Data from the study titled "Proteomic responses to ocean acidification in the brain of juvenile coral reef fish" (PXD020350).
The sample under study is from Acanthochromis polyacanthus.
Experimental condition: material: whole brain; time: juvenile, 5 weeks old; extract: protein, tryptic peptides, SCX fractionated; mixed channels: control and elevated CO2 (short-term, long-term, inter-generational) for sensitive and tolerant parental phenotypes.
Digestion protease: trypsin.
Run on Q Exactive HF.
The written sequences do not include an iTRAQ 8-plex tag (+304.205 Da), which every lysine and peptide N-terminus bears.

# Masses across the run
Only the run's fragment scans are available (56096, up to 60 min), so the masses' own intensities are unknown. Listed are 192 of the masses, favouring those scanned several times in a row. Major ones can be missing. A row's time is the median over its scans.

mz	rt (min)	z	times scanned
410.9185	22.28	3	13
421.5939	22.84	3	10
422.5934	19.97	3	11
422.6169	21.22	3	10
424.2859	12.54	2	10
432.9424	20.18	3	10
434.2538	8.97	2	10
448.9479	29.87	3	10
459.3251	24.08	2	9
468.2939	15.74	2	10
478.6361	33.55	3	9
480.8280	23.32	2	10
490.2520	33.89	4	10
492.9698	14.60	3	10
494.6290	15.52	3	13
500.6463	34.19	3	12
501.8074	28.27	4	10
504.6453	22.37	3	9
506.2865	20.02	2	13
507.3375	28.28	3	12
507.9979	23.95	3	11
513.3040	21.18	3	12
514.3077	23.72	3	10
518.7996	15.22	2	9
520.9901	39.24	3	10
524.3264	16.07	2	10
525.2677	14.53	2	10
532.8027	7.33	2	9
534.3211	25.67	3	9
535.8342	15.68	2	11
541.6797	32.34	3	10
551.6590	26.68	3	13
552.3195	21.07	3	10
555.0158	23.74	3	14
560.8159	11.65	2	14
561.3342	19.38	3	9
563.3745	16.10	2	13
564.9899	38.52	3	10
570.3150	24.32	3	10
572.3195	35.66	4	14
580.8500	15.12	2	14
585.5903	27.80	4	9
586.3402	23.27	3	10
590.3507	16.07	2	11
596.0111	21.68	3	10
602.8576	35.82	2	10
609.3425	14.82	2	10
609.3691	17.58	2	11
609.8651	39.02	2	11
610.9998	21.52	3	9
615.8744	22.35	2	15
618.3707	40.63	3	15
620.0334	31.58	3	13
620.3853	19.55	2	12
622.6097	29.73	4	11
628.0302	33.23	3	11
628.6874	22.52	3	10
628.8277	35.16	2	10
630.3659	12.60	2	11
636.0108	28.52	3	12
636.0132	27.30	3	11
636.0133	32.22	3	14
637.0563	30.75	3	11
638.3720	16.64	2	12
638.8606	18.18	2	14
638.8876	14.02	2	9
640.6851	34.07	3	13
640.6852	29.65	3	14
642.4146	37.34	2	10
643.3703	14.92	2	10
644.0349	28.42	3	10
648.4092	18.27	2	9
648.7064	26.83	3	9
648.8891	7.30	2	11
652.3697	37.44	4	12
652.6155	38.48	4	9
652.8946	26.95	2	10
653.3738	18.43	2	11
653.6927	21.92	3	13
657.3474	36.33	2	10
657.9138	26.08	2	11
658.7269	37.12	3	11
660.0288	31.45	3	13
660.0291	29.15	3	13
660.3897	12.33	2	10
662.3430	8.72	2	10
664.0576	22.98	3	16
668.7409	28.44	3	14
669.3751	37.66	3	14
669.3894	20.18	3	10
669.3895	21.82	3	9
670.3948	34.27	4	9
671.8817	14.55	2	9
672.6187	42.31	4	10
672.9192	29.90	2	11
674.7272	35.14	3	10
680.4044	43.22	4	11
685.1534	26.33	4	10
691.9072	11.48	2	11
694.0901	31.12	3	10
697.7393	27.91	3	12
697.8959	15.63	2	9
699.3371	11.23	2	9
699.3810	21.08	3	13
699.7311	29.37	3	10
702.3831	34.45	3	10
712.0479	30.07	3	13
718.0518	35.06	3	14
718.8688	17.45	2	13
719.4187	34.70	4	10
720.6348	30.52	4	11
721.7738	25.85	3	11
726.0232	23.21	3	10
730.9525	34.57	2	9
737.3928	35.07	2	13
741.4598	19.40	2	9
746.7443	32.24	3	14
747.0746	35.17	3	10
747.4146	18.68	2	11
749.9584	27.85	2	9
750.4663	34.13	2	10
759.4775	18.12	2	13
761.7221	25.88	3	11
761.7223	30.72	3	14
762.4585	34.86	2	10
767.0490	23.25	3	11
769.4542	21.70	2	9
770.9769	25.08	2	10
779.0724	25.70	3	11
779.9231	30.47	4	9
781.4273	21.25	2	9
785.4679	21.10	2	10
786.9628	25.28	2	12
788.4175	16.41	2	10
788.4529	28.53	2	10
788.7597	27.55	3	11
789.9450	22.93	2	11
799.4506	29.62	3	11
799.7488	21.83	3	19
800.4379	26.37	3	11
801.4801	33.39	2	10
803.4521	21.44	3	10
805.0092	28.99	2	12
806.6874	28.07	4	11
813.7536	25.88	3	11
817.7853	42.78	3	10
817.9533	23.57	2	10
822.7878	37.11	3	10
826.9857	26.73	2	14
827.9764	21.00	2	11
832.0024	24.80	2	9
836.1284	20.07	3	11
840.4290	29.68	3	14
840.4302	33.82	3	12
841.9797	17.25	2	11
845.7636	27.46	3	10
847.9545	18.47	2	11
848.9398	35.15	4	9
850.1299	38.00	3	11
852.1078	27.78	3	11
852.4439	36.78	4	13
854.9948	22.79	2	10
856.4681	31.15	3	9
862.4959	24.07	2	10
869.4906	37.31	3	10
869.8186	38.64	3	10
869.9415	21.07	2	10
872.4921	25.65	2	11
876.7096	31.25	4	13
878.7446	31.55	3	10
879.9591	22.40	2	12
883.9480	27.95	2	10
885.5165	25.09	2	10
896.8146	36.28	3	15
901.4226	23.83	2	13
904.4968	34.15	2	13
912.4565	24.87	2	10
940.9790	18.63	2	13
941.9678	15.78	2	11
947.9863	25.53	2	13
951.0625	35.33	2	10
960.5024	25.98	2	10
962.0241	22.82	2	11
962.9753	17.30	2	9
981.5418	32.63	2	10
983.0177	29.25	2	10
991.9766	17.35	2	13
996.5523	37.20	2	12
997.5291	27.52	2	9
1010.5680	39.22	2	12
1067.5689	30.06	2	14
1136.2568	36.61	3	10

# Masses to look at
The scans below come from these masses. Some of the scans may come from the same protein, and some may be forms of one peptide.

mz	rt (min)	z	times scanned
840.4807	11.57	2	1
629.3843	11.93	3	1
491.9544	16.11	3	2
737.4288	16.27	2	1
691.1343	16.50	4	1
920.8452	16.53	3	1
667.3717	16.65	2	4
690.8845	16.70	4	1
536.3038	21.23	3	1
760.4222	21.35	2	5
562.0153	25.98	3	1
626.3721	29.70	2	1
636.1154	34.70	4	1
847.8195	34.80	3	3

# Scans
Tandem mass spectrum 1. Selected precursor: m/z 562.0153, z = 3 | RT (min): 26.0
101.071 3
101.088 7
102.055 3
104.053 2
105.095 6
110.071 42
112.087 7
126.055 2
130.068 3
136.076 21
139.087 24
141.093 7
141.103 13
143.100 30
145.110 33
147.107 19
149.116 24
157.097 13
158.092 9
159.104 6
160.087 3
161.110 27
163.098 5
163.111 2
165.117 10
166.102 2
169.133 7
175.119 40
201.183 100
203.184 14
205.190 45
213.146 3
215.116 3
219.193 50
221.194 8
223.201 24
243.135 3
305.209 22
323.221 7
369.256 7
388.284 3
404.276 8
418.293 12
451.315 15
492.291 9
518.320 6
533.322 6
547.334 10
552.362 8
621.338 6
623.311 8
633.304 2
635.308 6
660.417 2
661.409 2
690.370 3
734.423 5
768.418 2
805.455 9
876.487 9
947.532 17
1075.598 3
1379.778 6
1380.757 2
Possible sequences:
* KAAALEFLGR, high
Matched peaks:
101.071 3 unknown
101.088 7 unknown
102.055 3 imm(E)
104.053 2 unknown
105.095 6 unknown
110.071 42 unknown
112.087 7 imm(R-NH3)
126.055 2 unknown
130.068 3 unknown
136.076 21 unknown
139.087 24 unknown
141.093 7 unknown
141.103 13 unknown
143.100 30 unknown
145.110 33 unknown
147.107 19 unknown
149.116 24 unknown
157.097 13 unknown
158.092 9 y1-NH3
159.104 6 unknown
160.087 3 unknown
161.110 27 unknown
163.098 5 unknown
163.111 2 unknown
165.117 10 unknown
166.102 2 unknown
169.133 7 unknown
175.119 40 y1
201.183 100 unknown
203.184 14 unknown
205.190 45 unknown
213.146 3 unknown
215.116 3 y2-NH3
219.193 50 unknown
221.194 8 unknown
223.201 24 unknown
243.135 3 unknown
305.209 22 unknown
323.221 7 unknown
369.256 7 b1^2+
388.284 3 unknown
404.276 8 unknown
418.293 12 unknown
451.315 15 unknown
492.291 9 y4
518.320 6 unknown
533.322 6 unknown
547.334 10 unknown
552.362 8 unknown
621.338 6 y5
623.311 8 unknown
633.304 2 unknown
635.308 6 unknown
660.417 2 unknown
661.409 2 b7-H2O^2+
690.370 3 unknown
734.423 5 y6
768.418 2 unknown
805.455 9 y7
876.487 9 y8
947.532 17 y9
1075.598 3 unknown
1379.778 6 unknown
1380.757 2 unknown

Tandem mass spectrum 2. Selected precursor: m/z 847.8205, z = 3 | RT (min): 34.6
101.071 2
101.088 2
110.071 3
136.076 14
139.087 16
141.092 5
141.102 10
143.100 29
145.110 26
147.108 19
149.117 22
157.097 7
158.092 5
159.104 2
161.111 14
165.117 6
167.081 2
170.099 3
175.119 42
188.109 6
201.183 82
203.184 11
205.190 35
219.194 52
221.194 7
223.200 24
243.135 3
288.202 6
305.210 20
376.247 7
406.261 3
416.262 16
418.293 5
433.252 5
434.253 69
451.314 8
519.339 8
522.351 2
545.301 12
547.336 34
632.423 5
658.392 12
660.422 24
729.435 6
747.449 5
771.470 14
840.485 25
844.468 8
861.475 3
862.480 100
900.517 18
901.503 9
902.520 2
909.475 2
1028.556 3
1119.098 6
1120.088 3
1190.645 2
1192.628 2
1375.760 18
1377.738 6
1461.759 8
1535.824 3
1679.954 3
Possible sequences:
* ELLSDPSYKELLEQLR, very high
Matched peaks:
101.071 2 imm(Q)
101.088 2 unknown
110.071 3 unknown
136.076 14 imm(Y)
139.087 16 unknown
141.092 5 unknown
141.102 10 unknown
143.100 29 unknown
145.110 26 unknown
147.108 19 unknown
149.117 22 unknown
157.097 7 unknown
158.092 5 y1-NH3
159.104 2 unknown
161.111 14 unknown
165.117 6 unknown
167.081 2 unknown
170.099 3 unknown
175.119 42 y1
188.109 6 unknown
201.183 82 unknown
203.184 11 unknown
205.190 35 unknown
219.194 52 unknown
221.194 7 unknown
223.200 24 unknown
243.135 3 EL internal
288.202 6 y2
305.210 20 intact tag
376.247 7 unknown
406.261 3 a1
416.262 16 y3
418.293 5 unknown
433.252 5 unknown
434.253 69 b1
451.314 8 unknown
519.339 8 a2
522.351 2 unknown
545.301 12 y4
547.336 34 b2
632.423 5 a3
658.392 12 y5
660.422 24 b3
729.435 6 b4-H2O
747.449 5 b4
771.470 14 y6
840.485 25 y11^2+
844.468 8 b5-H2O
861.475 3 unknown
862.480 100 b5
900.517 18 y7
901.503 9 unknown
902.520 2 unknown
909.475 2 unknown
1028.556 3 b7-H2O
1119.098 6 b14-NH3^2+
1120.088 3 unknown
1190.645 2 unknown
1192.628 2 unknown
1375.760 18 unknown
1377.738 6 unknown
1461.759 8 unknown
1535.824 3 unknown
1679.954 3 y11

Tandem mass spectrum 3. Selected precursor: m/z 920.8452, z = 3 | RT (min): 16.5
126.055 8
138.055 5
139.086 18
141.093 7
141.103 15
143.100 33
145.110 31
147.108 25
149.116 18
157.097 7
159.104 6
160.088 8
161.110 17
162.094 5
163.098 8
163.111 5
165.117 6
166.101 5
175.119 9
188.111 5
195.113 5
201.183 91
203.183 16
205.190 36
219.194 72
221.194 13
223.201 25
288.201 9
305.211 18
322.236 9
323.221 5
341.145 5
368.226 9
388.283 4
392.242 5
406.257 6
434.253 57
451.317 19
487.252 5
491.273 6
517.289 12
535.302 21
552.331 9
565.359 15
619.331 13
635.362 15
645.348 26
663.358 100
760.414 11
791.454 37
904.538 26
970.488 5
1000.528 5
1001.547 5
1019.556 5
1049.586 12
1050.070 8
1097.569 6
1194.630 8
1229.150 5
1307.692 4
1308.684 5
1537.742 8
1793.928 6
Possible sequences:
* ETQPPPPKEEDLPENK, very high
Matched peaks:
126.055 8 unknown
138.055 5 unknown
139.086 18 unknown
141.093 7 unknown
141.103 15 unknown
143.100 33 unknown
145.110 31 unknown
147.108 25 unknown
149.116 18 unknown
157.097 7 unknown
159.104 6 unknown
160.088 8 unknown
161.110 17 unknown
162.094 5 unknown
163.098 8 unknown
163.111 5 unknown
165.117 6 unknown
166.101 5 unknown
175.119 9 unknown
188.111 5 unknown
195.113 5 unknown
201.183 91 unknown
203.183 16 unknown
205.190 36 unknown
219.194 72 unknown
221.194 13 unknown
223.201 25 unknown
288.201 9 unknown
305.211 18 intact tag
322.236 9 unknown
323.221 5 unknown
341.145 5 PEN internal
368.226 9 unknown
388.283 4 unknown
392.242 5 unknown
406.257 6 a1
434.253 57 b1
451.317 19 y1
487.252 5 unknown
491.273 6 unknown
517.289 12 b2-H2O
535.302 21 b2
552.331 9 unknown
565.359 15 y2
619.331 13 unknown
635.362 15 a3
645.348 26 b3-H2O
663.358 100 b3
760.414 11 b4
791.454 37 y4
904.538 26 y5
970.488 5 unknown
1000.528 5 PPKEED internal
1001.547 5 y6-H2O
1019.556 5 y6
1049.586 12 y13^2+
1050.070 8 unknown
1097.569 6 unknown
1194.630 8 unknown
1229.150 5 unknown
1307.692 4 unknown
1308.684 5 unknown
1537.742 8 unknown
1793.928 6 unknown

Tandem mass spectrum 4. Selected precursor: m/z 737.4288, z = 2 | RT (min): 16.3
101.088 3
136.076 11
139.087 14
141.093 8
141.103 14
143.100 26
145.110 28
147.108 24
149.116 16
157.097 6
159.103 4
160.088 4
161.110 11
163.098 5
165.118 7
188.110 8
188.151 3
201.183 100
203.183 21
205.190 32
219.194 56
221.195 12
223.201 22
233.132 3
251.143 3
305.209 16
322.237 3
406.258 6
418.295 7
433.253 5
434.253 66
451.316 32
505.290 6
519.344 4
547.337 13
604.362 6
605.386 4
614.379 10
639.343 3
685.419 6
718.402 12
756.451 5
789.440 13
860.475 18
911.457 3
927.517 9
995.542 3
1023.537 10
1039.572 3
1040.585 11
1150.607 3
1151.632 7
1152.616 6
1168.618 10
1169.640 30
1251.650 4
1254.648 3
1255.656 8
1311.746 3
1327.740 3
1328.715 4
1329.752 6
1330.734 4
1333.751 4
Possible sequences:
* ELGNAAYK, very high
Matched peaks:
101.088 3 unknown
136.076 11 imm(Y)
139.087 14 unknown
141.093 8 unknown
141.103 14 unknown
143.100 26 unknown
145.110 28 unknown
147.108 24 unknown
149.116 16 unknown
157.097 6 unknown
159.103 4 unknown
160.088 4 unknown
161.110 11 unknown
163.098 5 unknown
165.118 7 unknown
188.110 8 unknown
188.151 3 unknown
201.183 100 unknown
203.183 21 unknown
205.190 32 unknown
219.194 56 unknown
221.195 12 unknown
223.201 22 unknown
233.132 3 unknown
251.143 3 unknown
305.209 16 intact tag
322.237 3 unknown
406.258 6 a1
418.295 7 unknown
433.253 5 unknown
434.253 66 b1
451.316 32 y1
505.290 6 unknown
519.344 4 a2
547.337 13 b2
604.362 6 b3
605.386 4 unknown
614.379 10 y2
639.343 3 unknown
685.419 6 y3
718.402 12 b4
756.451 5 y4
789.440 13 b5
860.475 18 b6
911.457 3 unknown
927.517 9 y6
995.542 3 a7
1023.537 10 b7
1039.572 3 unknown
1040.585 11 unknown
1150.607 3 unknown
1151.632 7 unknown
1152.616 6 unknown
1168.618 10 unknown
1169.640 30 unknown
1251.650 4 unknown
1254.648 3 unknown
1255.656 8 unknown
1311.746 3 unknown
1327.740 3 unknown
1328.715 4 unknown
1329.752 6 unknown
1330.734 4 unknown
1333.751 4 unknown

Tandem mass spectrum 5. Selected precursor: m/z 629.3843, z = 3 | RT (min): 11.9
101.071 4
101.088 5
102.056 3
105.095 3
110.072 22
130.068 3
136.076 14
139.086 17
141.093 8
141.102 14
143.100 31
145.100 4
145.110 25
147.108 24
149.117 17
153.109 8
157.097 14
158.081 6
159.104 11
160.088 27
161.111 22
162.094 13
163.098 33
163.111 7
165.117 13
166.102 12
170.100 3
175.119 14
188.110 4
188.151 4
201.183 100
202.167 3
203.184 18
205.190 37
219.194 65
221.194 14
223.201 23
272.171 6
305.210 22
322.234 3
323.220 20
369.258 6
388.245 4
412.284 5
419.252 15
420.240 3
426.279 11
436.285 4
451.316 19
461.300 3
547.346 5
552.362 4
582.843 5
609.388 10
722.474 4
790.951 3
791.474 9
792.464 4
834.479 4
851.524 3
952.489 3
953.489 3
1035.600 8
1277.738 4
Possible sequences:
* NKPSELGTK, high
Matched peaks:
101.071 4 unknown
101.088 5 unknown
102.056 3 imm(E)
105.095 3 unknown
110.072 22 unknown
130.068 3 unknown
136.076 14 unknown
139.086 17 unknown
141.093 8 unknown
141.102 14 unknown
143.100 31 unknown
145.100 4 unknown
145.110 25 unknown
147.108 24 unknown
149.117 17 unknown
153.109 8 unknown
157.097 14 unknown
158.081 6 unknown
159.104 11 unknown
160.088 27 unknown
161.111 22 unknown
162.094 13 unknown
163.098 33 unknown
163.111 7 unknown
165.117 13 unknown
166.102 12 unknown
170.100 3 unknown
175.119 14 unknown
188.110 4 unknown
188.151 4 unknown
201.183 100 unknown
202.167 3 unknown
203.184 18 unknown
205.190 37 unknown
219.194 65 unknown
221.194 14 unknown
223.201 23 unknown
272.171 6 unknown
305.210 22 intact tag
322.234 3 unknown
323.220 20 unknown
369.258 6 unknown
388.245 4 unknown
412.284 5 unknown
419.252 15 b1
420.240 3 unknown
426.279 11 b2^2+
436.285 4 unknown
451.316 19 y1
461.300 3 unknown
547.346 5 unknown
552.362 4 y2
582.843 5 b5^2+
609.388 10 y3
722.474 4 y4
790.951 3 unknown
791.474 9 unknown
792.464 4 unknown
834.479 4 y5-NH3
851.524 3 y5
952.489 3 unknown
953.489 3 unknown
1035.600 8 y7
1277.738 4 unknown

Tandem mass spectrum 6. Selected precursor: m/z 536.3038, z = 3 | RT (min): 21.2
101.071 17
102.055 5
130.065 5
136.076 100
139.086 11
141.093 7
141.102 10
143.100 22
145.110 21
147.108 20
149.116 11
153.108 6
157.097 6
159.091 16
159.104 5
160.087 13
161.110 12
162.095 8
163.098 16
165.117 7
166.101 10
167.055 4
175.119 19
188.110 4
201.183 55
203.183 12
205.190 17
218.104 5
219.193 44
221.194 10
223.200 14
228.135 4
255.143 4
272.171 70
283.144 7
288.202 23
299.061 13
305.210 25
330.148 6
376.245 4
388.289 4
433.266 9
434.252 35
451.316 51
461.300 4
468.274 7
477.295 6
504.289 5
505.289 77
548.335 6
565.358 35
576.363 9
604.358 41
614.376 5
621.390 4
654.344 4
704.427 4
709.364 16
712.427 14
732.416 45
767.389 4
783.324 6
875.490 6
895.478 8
Possible sequences:
* EAVQYFNK, very high
Matched peaks:
101.071 17 imm(Q)
102.055 5 imm(E)
130.065 5 unknown
136.076 100 imm(Y)
139.086 11 unknown
141.093 7 unknown
141.102 10 unknown
143.100 22 unknown
145.110 21 unknown
147.108 20 unknown
149.116 11 unknown
153.108 6 unknown
157.097 6 unknown
159.091 16 unknown
159.104 5 unknown
160.087 13 unknown
161.110 12 unknown
162.095 8 unknown
163.098 16 unknown
165.117 7 unknown
166.101 10 unknown
167.055 4 unknown
175.119 19 unknown
188.110 4 unknown
201.183 55 unknown
203.183 12 unknown
205.190 17 unknown
218.104 5 unknown
219.193 44 unknown
221.194 10 unknown
223.200 14 unknown
228.135 4 VQ internal
255.143 4 unknown
272.171 70 unknown
283.144 7 unknown
288.202 23 unknown
299.061 13 unknown
305.210 25 intact tag
330.148 6 unknown
376.245 4 unknown
388.289 4 unknown
433.266 9 unknown
434.252 35 b1
451.316 51 y1
461.300 4 unknown
468.274 7 unknown
477.295 6 a2
504.289 5 unknown
505.289 77 b2
548.335 6 y2-NH3
565.358 35 y2
576.363 9 a3
604.358 41 b3
614.376 5 unknown
621.390 4 unknown
654.344 4 unknown
704.427 4 unknown
709.364 16 unknown
712.427 14 y3
732.416 45 b4
767.389 4 unknown
783.324 6 unknown
875.490 6 y4
895.478 8 b5

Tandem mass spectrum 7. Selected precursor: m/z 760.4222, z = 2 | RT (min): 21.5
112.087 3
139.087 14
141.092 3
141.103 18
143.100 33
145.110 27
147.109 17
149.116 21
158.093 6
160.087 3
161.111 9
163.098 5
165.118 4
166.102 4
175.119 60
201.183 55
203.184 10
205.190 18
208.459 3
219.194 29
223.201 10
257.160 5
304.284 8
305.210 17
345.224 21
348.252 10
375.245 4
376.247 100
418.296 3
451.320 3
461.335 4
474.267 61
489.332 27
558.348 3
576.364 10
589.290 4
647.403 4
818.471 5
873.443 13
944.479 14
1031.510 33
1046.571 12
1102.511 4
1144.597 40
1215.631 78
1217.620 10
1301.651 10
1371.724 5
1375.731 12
Possible sequences:
* ALSAGNIDEAVR, very high
Matched peaks:
112.087 3 imm(R-NH3)
139.087 14 unknown
141.092 3 unknown
141.103 18 unknown
143.100 33 unknown
145.110 27 unknown
147.109 17 unknown
149.116 21 unknown
158.093 6 y1-NH3
160.087 3 unknown
161.111 9 unknown
163.098 5 unknown
165.118 4 unknown
166.102 4 unknown
175.119 60 y1
201.183 55 unknown
203.184 10 unknown
205.190 18 unknown
208.459 3 unknown
219.194 29 unknown
223.201 10 unknown
257.160 5 y2-NH3
304.284 8 unknown
305.210 17 intact tag
345.224 21 y3
348.252 10 a1
375.245 4 unknown
376.247 100 b1
418.296 3 unknown
451.320 3 unknown
461.335 4 a2
474.267 61 y4
489.332 27 b2
558.348 3 b3-H2O
576.364 10 b3
589.290 4 y5
647.403 4 b4
818.471 5 b6
873.443 13 y8
944.479 14 y9
1031.510 33 y10
1046.571 12 b8
1102.511 4 unknown
1144.597 40 y11
1215.631 78 unknown
1217.620 10 unknown
1301.651 10 unknown
1371.724 5 unknown
1375.731 12 unknown

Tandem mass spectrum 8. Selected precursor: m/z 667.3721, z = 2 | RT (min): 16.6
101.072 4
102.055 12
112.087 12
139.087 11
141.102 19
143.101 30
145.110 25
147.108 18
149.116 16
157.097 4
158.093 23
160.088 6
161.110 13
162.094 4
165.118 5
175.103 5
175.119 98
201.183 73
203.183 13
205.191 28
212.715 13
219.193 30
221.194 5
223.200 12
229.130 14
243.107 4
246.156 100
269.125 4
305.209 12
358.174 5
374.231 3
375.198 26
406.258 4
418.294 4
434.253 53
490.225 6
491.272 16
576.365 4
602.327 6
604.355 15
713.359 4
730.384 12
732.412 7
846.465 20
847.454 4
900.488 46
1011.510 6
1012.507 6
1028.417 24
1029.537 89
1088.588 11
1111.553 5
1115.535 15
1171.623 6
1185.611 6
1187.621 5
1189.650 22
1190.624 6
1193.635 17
Possible sequences:
* EGLQNIEAR, very high
Matched peaks:
101.072 4 imm(Q)
102.055 12 imm(E)
112.087 12 imm(R-NH3)
139.087 11 unknown
141.102 19 unknown
143.101 30 unknown
145.110 25 unknown
147.108 18 unknown
149.116 16 unknown
157.097 4 unknown
158.093 23 y1-NH3
160.088 6 unknown
161.110 13 unknown
162.094 4 unknown
165.118 5 unknown
175.103 5 unknown
175.119 98 y1
201.183 73 unknown
203.183 13 unknown
205.191 28 unknown
212.715 13 unknown
219.193 30 unknown
221.194 5 unknown
223.200 12 unknown
229.130 14 y2-NH3
243.107 4 QN internal
246.156 100 y2
269.125 4 unknown
305.209 12 unknown
358.174 5 y3-NH3
374.231 3 unknown
375.198 26 y3
406.258 4 a1
418.294 4 unknown
434.253 53 b1
490.225 6 unknown
491.272 16 b2
576.365 4 a3
602.327 6 y5
604.355 15 b3
713.359 4 y6-NH3
730.384 12 y6
732.412 7 b4
846.465 20 b5
847.454 4 unknown
900.488 46 y8
1011.510 6 unknown
1012.507 6 unknown
1028.417 24 unknown
1029.537 89 unknown
1088.588 11 b7
1111.553 5 unknown
1115.535 15 unknown
1171.623 6 unknown
1185.611 6 unknown
1187.621 5 unknown
1189.650 22 unknown
1190.624 6 unknown
1193.635 17 unknown

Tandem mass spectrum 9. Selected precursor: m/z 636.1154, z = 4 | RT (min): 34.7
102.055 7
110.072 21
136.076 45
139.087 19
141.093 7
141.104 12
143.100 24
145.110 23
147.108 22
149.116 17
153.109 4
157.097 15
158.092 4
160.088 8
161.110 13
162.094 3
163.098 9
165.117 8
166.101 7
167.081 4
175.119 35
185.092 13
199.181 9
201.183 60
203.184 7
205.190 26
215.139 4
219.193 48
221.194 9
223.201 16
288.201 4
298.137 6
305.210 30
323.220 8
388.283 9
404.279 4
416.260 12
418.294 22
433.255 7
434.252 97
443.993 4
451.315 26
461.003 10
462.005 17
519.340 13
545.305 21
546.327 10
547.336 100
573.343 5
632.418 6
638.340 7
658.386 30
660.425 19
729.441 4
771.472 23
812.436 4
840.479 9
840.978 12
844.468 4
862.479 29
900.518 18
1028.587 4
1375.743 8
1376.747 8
Same neutral mass as scan 2, in a different charge state and at about the same time. Shared peaks include that scan's y1, y2, y3, y4, y5, y6, y7 and y11^2+.
Possible sequences:
* ELLSDPSYKELLEQLR, very high
Matched peaks:
102.055 7 imm(E)
110.072 21 unknown
136.076 45 imm(Y)
139.087 19 unknown
141.093 7 unknown
141.104 12 unknown
143.100 24 unknown
145.110 23 unknown
147.108 22 unknown
149.116 17 unknown
153.109 4 unknown
157.097 15 PS-CO internal
158.092 4 y1-NH3
160.088 8 unknown
161.110 13 unknown
162.094 3 unknown
163.098 9 unknown
165.117 8 unknown
166.101 7 unknown
167.081 4 PS-H2O internal
175.119 35 y1
185.092 13 PS internal
199.181 9 unknown
201.183 60 unknown
203.184 7 unknown
205.190 26 unknown
215.139 4 unknown
219.193 48 unknown
221.194 9 unknown
223.201 16 unknown
288.201 4 y2
298.137 6 unknown
305.210 30 intact tag
323.220 8 unknown
388.283 9 unknown
404.279 4 unknown
416.260 12 y3
418.294 22 unknown
433.255 7 unknown
434.252 97 b1
443.993 4 unknown
451.315 26 unknown
461.003 10 unknown
462.005 17 unknown
519.340 13 a2
545.305 21 y4
546.327 10 unknown
547.336 100 b2
573.343 5 unknown
632.418 6 a3
638.340 7 unknown
658.386 30 y5
660.425 19 b3
729.441 4 b4-H2O
771.472 23 y6
812.436 4 unknown
840.479 9 y11^2+
840.978 12 y11^2+ 13C
844.468 4 b5-H2O
862.479 29 b5
900.518 18 y7
1028.587 4 unknown
1375.743 8 unknown
1376.747 8 unknown

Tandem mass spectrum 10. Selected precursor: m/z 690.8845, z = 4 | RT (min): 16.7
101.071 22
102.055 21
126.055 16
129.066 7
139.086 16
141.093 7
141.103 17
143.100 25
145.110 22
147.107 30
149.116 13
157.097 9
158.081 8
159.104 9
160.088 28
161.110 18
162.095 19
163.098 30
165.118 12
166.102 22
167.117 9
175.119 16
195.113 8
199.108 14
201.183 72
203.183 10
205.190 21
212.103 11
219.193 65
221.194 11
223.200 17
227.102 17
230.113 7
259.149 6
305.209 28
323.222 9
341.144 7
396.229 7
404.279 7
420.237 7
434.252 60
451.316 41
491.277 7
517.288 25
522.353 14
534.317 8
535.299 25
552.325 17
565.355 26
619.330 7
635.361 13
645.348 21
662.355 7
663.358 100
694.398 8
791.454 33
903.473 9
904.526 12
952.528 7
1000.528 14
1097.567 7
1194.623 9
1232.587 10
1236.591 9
Same neutral mass as scan 3, in a different charge state and at about the same time. Shared peaks include scan 3's b1, b2, b3, y1, y2 and y4.
Possible sequences:
* ETQPPPPKEEDLPENK, very high
Matched peaks:
101.071 22 imm(Q)
102.055 21 imm(E)
126.055 16 unknown
129.066 7 unknown
139.086 16 unknown
141.093 7 unknown
141.103 17 unknown
143.100 25 unknown
145.110 22 unknown
147.107 30 unknown
149.116 13 unknown
157.097 9 unknown
158.081 8 unknown
159.104 9 unknown
160.088 28 unknown
161.110 18 unknown
162.095 19 unknown
163.098 30 unknown
165.118 12 unknown
166.102 22 unknown
167.117 9 unknown
175.119 16 unknown
195.113 8 unknown
199.108 14 unknown
201.183 72 unknown
203.183 10 unknown
205.190 21 unknown
212.103 11 unknown
219.193 65 unknown
221.194 11 unknown
223.200 17 unknown
227.102 17 unknown
230.113 7 unknown
259.149 6 unknown
305.209 28 intact tag
323.222 9 unknown
341.144 7 PEN internal
396.229 7 y4^2+
404.279 7 unknown
420.237 7 unknown
434.252 60 b1
451.316 41 y1
491.277 7 unknown
517.288 25 b2-H2O
522.353 14 unknown
534.317 8 unknown
535.299 25 b2
552.325 17 unknown
565.355 26 y2
619.330 7 unknown
635.361 13 unknown
645.348 21 b3-H2O
662.355 7 unknown
663.358 100 b3
694.398 8 y3
791.454 33 y4
903.473 9 unknown
904.526 12 unknown
952.528 7 y11^2+
1000.528 14 unknown
1097.567 7 unknown
1194.623 9 unknown
1232.587 10 unknown
1236.591 9 unknown

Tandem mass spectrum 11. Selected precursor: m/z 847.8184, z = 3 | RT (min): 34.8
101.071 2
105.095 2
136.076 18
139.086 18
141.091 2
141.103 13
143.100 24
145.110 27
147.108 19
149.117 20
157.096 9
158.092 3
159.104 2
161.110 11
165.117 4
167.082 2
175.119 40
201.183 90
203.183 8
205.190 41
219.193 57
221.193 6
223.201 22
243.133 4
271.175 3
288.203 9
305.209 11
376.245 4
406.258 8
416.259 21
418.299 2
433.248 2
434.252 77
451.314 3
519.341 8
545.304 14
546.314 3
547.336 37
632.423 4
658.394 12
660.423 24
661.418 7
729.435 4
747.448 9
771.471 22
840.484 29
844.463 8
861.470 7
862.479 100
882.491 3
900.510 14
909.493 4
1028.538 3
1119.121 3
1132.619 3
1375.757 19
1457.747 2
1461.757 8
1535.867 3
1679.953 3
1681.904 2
Same neutral mass as scan 9, at another charge and at about the same time. The peaks in common include that scan's y1, y2, y3, y4, y5, y6, y7 and y11^2+.
Possible sequences:
* ELLSDPSYKELLEQLR, very high
Matched peaks:
101.071 2 imm(Q)
105.095 2 unknown
136.076 18 imm(Y)
139.086 18 unknown
141.091 2 unknown
141.103 13 unknown
143.100 24 unknown
145.110 27 unknown
147.108 19 unknown
149.117 20 unknown
157.096 9 unknown
158.092 3 y1-NH3
159.104 2 unknown
161.110 11 unknown
165.117 4 unknown
167.082 2 unknown
175.119 40 y1
201.183 90 unknown
203.183 8 unknown
205.190 41 unknown
219.193 57 unknown
221.193 6 unknown
223.201 22 unknown
243.133 4 EL internal
271.175 3 y2-NH3
288.203 9 y2
305.209 11 intact tag
376.245 4 unknown
406.258 8 a1
416.259 21 y3
418.299 2 unknown
433.248 2 unknown
434.252 77 b1
451.314 3 unknown
519.341 8 a2
545.304 14 y4
546.314 3 unknown
547.336 37 b2
632.423 4 a3
658.394 12 y5
660.423 24 b3
661.418 7 unknown
729.435 4 b4-H2O
747.448 9 b4
771.471 22 y6
840.484 29 y11^2+
844.463 8 b5-H2O
861.470 7 unknown
862.479 100 b5
882.491 3 y7-H2O
900.510 14 y7
909.493 4 PSYKE internal
1028.538 3 b7-H2O
1119.121 3 b14-NH3^2+
1132.619 3 unknown
1375.757 19 unknown
1457.747 2 unknown
1461.757 8 unknown
1535.867 3 unknown
1679.953 3 y11
1681.904 2 unknown

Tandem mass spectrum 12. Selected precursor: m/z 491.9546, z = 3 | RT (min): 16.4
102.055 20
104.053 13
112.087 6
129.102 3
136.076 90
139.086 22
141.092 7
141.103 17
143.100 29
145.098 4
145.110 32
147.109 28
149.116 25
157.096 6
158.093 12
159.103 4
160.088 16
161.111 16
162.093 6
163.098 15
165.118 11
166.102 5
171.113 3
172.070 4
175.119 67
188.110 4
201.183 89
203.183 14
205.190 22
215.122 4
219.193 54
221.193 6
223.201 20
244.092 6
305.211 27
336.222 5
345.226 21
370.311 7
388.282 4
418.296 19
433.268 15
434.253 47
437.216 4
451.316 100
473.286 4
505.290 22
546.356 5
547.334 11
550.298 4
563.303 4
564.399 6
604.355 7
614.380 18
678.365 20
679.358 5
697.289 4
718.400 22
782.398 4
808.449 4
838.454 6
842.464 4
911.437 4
Same neutral mass as scan 4, in a different charge state and at about the same time. Recurring here: scan 4's b1, b2, b3, b4, y1 and y2.
Possible sequences:
* ELGNAAYK, very high
Matched peaks:
102.055 20 imm(E)
104.053 13 unknown
112.087 6 unknown
129.102 3 unknown
136.076 90 imm(Y)
139.086 22 unknown
141.092 7 unknown
141.103 17 unknown
143.100 29 unknown
145.098 4 unknown
145.110 32 unknown
147.109 28 unknown
149.116 25 unknown
157.096 6 unknown
158.093 12 unknown
159.103 4 unknown
160.088 16 unknown
161.111 16 unknown
162.093 6 unknown
163.098 15 unknown
165.118 11 unknown
166.102 5 unknown
171.113 3 unknown
172.070 4 unknown
175.119 67 unknown
188.110 4 unknown
201.183 89 unknown
203.183 14 unknown
205.190 22 unknown
215.122 4 unknown
219.193 54 unknown
221.193 6 unknown
223.201 20 unknown
244.092 6 unknown
305.211 27 intact tag
336.222 5 unknown
345.226 21 unknown
370.311 7 unknown
388.282 4 unknown
418.296 19 unknown
433.268 15 unknown
434.253 47 b1
437.216 4 unknown
451.316 100 y1
473.286 4 unknown
505.290 22 unknown
546.356 5 unknown
547.334 11 b2
550.298 4 unknown
563.303 4 unknown
564.399 6 unknown
604.355 7 b3
614.380 18 y2
678.365 20 unknown
679.358 5 unknown
697.289 4 unknown
718.400 22 b4
782.398 4 unknown
808.449 4 unknown
838.454 6 unknown
842.464 4 b6-H2O
911.437 4 unknown

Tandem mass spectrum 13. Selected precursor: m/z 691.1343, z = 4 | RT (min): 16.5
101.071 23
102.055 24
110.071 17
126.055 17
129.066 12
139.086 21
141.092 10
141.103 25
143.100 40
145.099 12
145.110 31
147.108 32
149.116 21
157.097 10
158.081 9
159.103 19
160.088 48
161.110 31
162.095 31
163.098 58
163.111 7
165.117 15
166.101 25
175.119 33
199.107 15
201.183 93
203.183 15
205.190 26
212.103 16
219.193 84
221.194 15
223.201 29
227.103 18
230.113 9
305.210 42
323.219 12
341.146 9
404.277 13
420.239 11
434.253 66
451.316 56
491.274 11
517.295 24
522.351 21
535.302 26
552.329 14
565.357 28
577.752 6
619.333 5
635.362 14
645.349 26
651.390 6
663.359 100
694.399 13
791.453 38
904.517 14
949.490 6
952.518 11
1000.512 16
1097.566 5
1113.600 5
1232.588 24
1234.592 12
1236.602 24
Possible sequences:
* ETQPPPPKEEDLPENK at M+1, very high
Matched peaks:
101.071 23 imm(Q)
102.055 24 imm(E)
110.071 17 unknown
126.055 17 unknown
129.066 12 unknown
139.086 21 unknown
141.092 10 unknown
141.103 25 unknown
143.100 40 unknown
145.099 12 unknown
145.110 31 unknown
147.108 32 unknown
149.116 21 unknown
157.097 10 unknown
158.081 9 unknown
159.103 19 unknown
160.088 48 unknown
161.110 31 unknown
162.095 31 unknown
163.098 58 unknown
163.111 7 unknown
165.117 15 unknown
166.101 25 unknown
175.119 33 unknown
199.107 15 unknown
201.183 93 unknown
203.183 15 unknown
205.190 26 unknown
212.103 16 unknown
219.193 84 unknown
221.194 15 unknown
223.201 29 unknown
227.103 18 unknown
230.113 9 unknown
305.210 42 intact tag
323.219 12 unknown
341.146 9 PEN internal
404.277 13 unknown
420.239 11 unknown
434.253 66 b1
451.316 56 y1
491.274 11 unknown
517.295 24 b2-H2O
522.351 21 unknown
535.302 26 b2
552.329 14 unknown
565.357 28 y2
577.752 6 unknown
619.333 5 unknown
635.362 14 y11^3+
645.349 26 b3-H2O
651.390 6 unknown
663.359 100 b3
694.399 13 y3
791.453 38 y4
904.517 14 unknown
949.490 6 unknown
952.518 11 y11^2+
1000.512 16 unknown
1097.566 5 unknown
1113.600 5 y14^2+
1232.588 24 unknown
1234.592 12 unknown
1236.602 24 unknown

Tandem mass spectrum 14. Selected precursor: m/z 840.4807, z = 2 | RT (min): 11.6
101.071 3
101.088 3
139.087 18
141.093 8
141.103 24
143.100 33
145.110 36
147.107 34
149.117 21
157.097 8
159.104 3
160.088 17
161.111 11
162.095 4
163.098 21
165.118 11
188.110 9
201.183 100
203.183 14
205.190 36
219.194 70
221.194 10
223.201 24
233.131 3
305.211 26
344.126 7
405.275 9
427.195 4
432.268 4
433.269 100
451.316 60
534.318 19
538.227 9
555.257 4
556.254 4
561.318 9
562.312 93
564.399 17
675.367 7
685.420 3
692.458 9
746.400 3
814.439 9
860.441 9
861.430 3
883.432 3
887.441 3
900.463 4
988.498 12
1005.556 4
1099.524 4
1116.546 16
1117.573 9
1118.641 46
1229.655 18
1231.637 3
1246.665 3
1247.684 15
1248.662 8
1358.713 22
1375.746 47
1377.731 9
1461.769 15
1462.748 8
Possible sequences:
* QEPSNQQLK, very high
Matched peaks:
101.071 3 imm(Q)
101.088 3 unknown
139.087 18 unknown
141.093 8 unknown
141.103 24 unknown
143.100 33 unknown
145.110 36 unknown
147.107 34 unknown
149.117 21 unknown
157.097 8 unknown
159.104 3 unknown
160.088 17 unknown
161.111 11 unknown
162.095 4 unknown
163.098 21 unknown
165.118 11 unknown
188.110 9 unknown
201.183 100 unknown
203.183 14 unknown
205.190 36 unknown
219.194 70 unknown
221.194 10 unknown
223.201 24 unknown
233.131 3 unknown
305.211 26 intact tag
344.126 7 unknown
405.275 9 a1
427.195 4 PSNQ internal
432.268 4 unknown
433.269 100 b1
451.316 60 y1
534.318 19 a2
538.227 9 unknown
555.257 4 unknown
556.254 4 unknown
561.318 9 unknown
562.312 93 b2
564.399 17 y2
675.367 7 unknown
685.420 3 unknown
692.458 9 y3
746.400 3 b4
814.439 9 unknown
860.441 9 b5
861.430 3 unknown
883.432 3 unknown
887.441 3 unknown
900.463 4 unknown
988.498 12 b6
1005.556 4 unknown
1099.524 4 b7-NH3
1116.546 16 b7
1117.573 9 unknown
1118.641 46 y7
1229.655 18 unknown
1231.637 3 unknown
1246.665 3 unknown
1247.684 15 y8
1248.662 8 unknown
1358.713 22 unknown
1375.746 47 unknown
1377.731 9 unknown
1461.769 15 unknown
1462.748 8 unknown

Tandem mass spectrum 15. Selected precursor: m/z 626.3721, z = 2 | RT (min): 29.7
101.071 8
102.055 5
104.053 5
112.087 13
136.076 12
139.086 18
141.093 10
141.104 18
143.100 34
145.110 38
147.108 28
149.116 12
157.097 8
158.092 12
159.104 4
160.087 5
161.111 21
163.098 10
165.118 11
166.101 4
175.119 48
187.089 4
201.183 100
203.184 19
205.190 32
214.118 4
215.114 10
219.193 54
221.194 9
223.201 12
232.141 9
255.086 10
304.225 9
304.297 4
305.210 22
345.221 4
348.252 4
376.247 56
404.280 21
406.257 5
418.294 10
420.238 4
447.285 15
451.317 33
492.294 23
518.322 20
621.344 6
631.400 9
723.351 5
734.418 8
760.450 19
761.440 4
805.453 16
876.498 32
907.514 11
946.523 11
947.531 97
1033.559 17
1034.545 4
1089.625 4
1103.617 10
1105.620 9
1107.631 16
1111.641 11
Against scan 1, the neutral mass is about 432.29 Da lighter. Recurring here: that scan's y1, y4, y5, y6, y7 and y8.
Possible sequences:
* AAALEFLGR, very high
Matched peaks:
101.071 8 unknown
102.055 5 imm(E)
104.053 5 unknown
112.087 13 imm(R-NH3)
136.076 12 unknown
139.086 18 unknown
141.093 10 unknown
141.104 18 unknown
143.100 34 unknown
145.110 38 unknown
147.108 28 unknown
149.116 12 unknown
157.097 8 unknown
158.092 12 y1-NH3
159.104 4 unknown
160.087 5 unknown
161.111 21 unknown
163.098 10 unknown
165.118 11 unknown
166.101 4 unknown
175.119 48 y1
187.089 4 unknown
201.183 100 unknown
203.184 19 unknown
205.190 32 unknown
214.118 4 unknown
215.114 10 y2-NH3
219.193 54 unknown
221.194 9 unknown
223.201 12 unknown
232.141 9 y2
255.086 10 unknown
304.225 9 unknown
304.297 4 unknown
305.210 22 intact tag
345.221 4 y3
348.252 4 a1
376.247 56 b1
404.280 21 unknown
406.257 5 unknown
418.294 10 unknown
420.238 4 unknown
447.285 15 b2
451.317 33 unknown
492.294 23 y4
518.322 20 b3
621.344 6 y5
631.400 9 b4
723.351 5 unknown
734.418 8 y6
760.450 19 b5
761.440 4 unknown
805.453 16 y7
876.498 32 y8
907.514 11 b6
946.523 11 unknown
947.531 97 unknown
1033.559 17 unknown
1034.545 4 unknown
1089.625 4 unknown
1103.617 10 unknown
1105.620 9 unknown
1107.631 16 unknown
1111.641 11 unknown

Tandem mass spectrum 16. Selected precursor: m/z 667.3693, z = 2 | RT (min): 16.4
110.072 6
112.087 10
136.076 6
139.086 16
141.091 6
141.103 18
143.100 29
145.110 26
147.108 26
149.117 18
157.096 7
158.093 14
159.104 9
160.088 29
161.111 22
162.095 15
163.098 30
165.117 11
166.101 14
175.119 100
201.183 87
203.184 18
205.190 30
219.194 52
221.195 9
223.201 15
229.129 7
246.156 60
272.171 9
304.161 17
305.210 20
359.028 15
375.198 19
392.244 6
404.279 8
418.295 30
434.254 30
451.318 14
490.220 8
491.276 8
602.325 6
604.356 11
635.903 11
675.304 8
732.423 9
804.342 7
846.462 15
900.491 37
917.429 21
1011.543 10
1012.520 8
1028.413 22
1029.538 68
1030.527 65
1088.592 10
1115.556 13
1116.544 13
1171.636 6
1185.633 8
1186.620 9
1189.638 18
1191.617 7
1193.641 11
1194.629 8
The same precursor as scan 8 and at about the same time. Shared peaks include scan 8's b4, b5, b7, y1, y2, y3, y5 and y8.
Possible sequences:
* EGLQNIEAR, very high
Matched peaks:
110.072 6 unknown
112.087 10 imm(R-NH3)
136.076 6 unknown
139.086 16 unknown
141.091 6 unknown
141.103 18 unknown
143.100 29 unknown
145.110 26 unknown
147.108 26 unknown
149.117 18 unknown
157.096 7 unknown
158.093 14 y1-NH3
159.104 9 unknown
160.088 29 unknown
161.111 22 unknown
162.095 15 unknown
163.098 30 unknown
165.117 11 unknown
166.101 14 unknown
175.119 100 y1
201.183 87 unknown
203.184 18 unknown
205.190 30 unknown
219.194 52 unknown
221.195 9 unknown
223.201 15 unknown
229.129 7 y2-NH3
246.156 60 y2
272.171 9 unknown
304.161 17 unknown
305.210 20 intact tag
359.028 15 unknown
375.198 19 y3
392.244 6 unknown
404.279 8 unknown
418.295 30 unknown
434.254 30 b1
451.318 14 unknown
490.220 8 unknown
491.276 8 b2
602.325 6 y5
604.356 11 b3
635.903 11 unknown
675.304 8 unknown
732.423 9 b4
804.342 7 unknown
846.462 15 b5
900.491 37 y8
917.429 21 unknown
1011.543 10 unknown
1012.520 8 unknown
1028.413 22 unknown
1029.538 68 unknown
1030.527 65 unknown
1088.592 10 b7
1115.556 13 unknown
1116.544 13 unknown
1171.636 6 unknown
1185.633 8 unknown
1186.620 9 unknown
1189.638 18 unknown
1191.617 7 unknown
1193.641 11 unknown
1194.629 8 unknown

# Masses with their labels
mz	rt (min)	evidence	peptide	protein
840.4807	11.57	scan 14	QEPSNQQLK	Stress-induced-phosphoprotein 1 (A0A3Q1GF25)
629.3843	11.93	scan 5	NKPSELGTK	Stress-induced-phosphoprotein 1 (A0A3Q1GF25)
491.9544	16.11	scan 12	ELGNAAYK	Stress-induced-phosphoprotein 1 (A0A3Q1GF25)
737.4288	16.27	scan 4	ELGNAAYK	Stress-induced-phosphoprotein 1 (A0A3Q1GF25)
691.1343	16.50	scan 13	ETQPPPPKEEDLPENK at M+1	Stress-induced-phosphoprotein 1 (A0A3Q1GF25)
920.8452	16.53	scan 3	ETQPPPPKEEDLPENK	Stress-induced-phosphoprotein 1 (A0A3Q1GF25)
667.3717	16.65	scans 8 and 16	EGLQNIEAR	Stress-induced-phosphoprotein 1 (A0A3Q1GF25)
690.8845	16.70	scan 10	ETQPPPPKEEDLPENK	Stress-induced-phosphoprotein 1 (A0A3Q1GF25)
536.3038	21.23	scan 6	EAVQYFNK	Stress-induced-phosphoprotein 1 (A0A3Q1GF25)
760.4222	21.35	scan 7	ALSAGNIDEAVR	Stress-induced-phosphoprotein 1 (A0A3Q1GF25)
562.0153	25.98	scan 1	KAAALEFLGR	Stress-induced-phosphoprotein 1 (A0A3Q1GF25)
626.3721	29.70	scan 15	AAALEFLGR	Stress-induced-phosphoprotein 1 (A0A3Q1GF25)
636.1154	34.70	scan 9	ELLSDPSYKELLEQLR	Stress-induced-phosphoprotein 1 (A0A3Q1GF25)
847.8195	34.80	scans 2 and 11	ELLSDPSYKELLEQLR	Stress-induced-phosphoprotein 1 (A0A3Q1GF25)

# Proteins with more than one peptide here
- Scans 1, 2, 3, 4, 5, 6, 7, 8, 9, 10, 11, 12, 13, 14, 15 and 16: 10 peptides of Stress-induced-phosphoprotein 1 (A0A3Q1GF25). These scans cover residues 14-25, 78-87, 101-118, 145-169, 206-221, 229-236 and 317-324 of its 542 residues.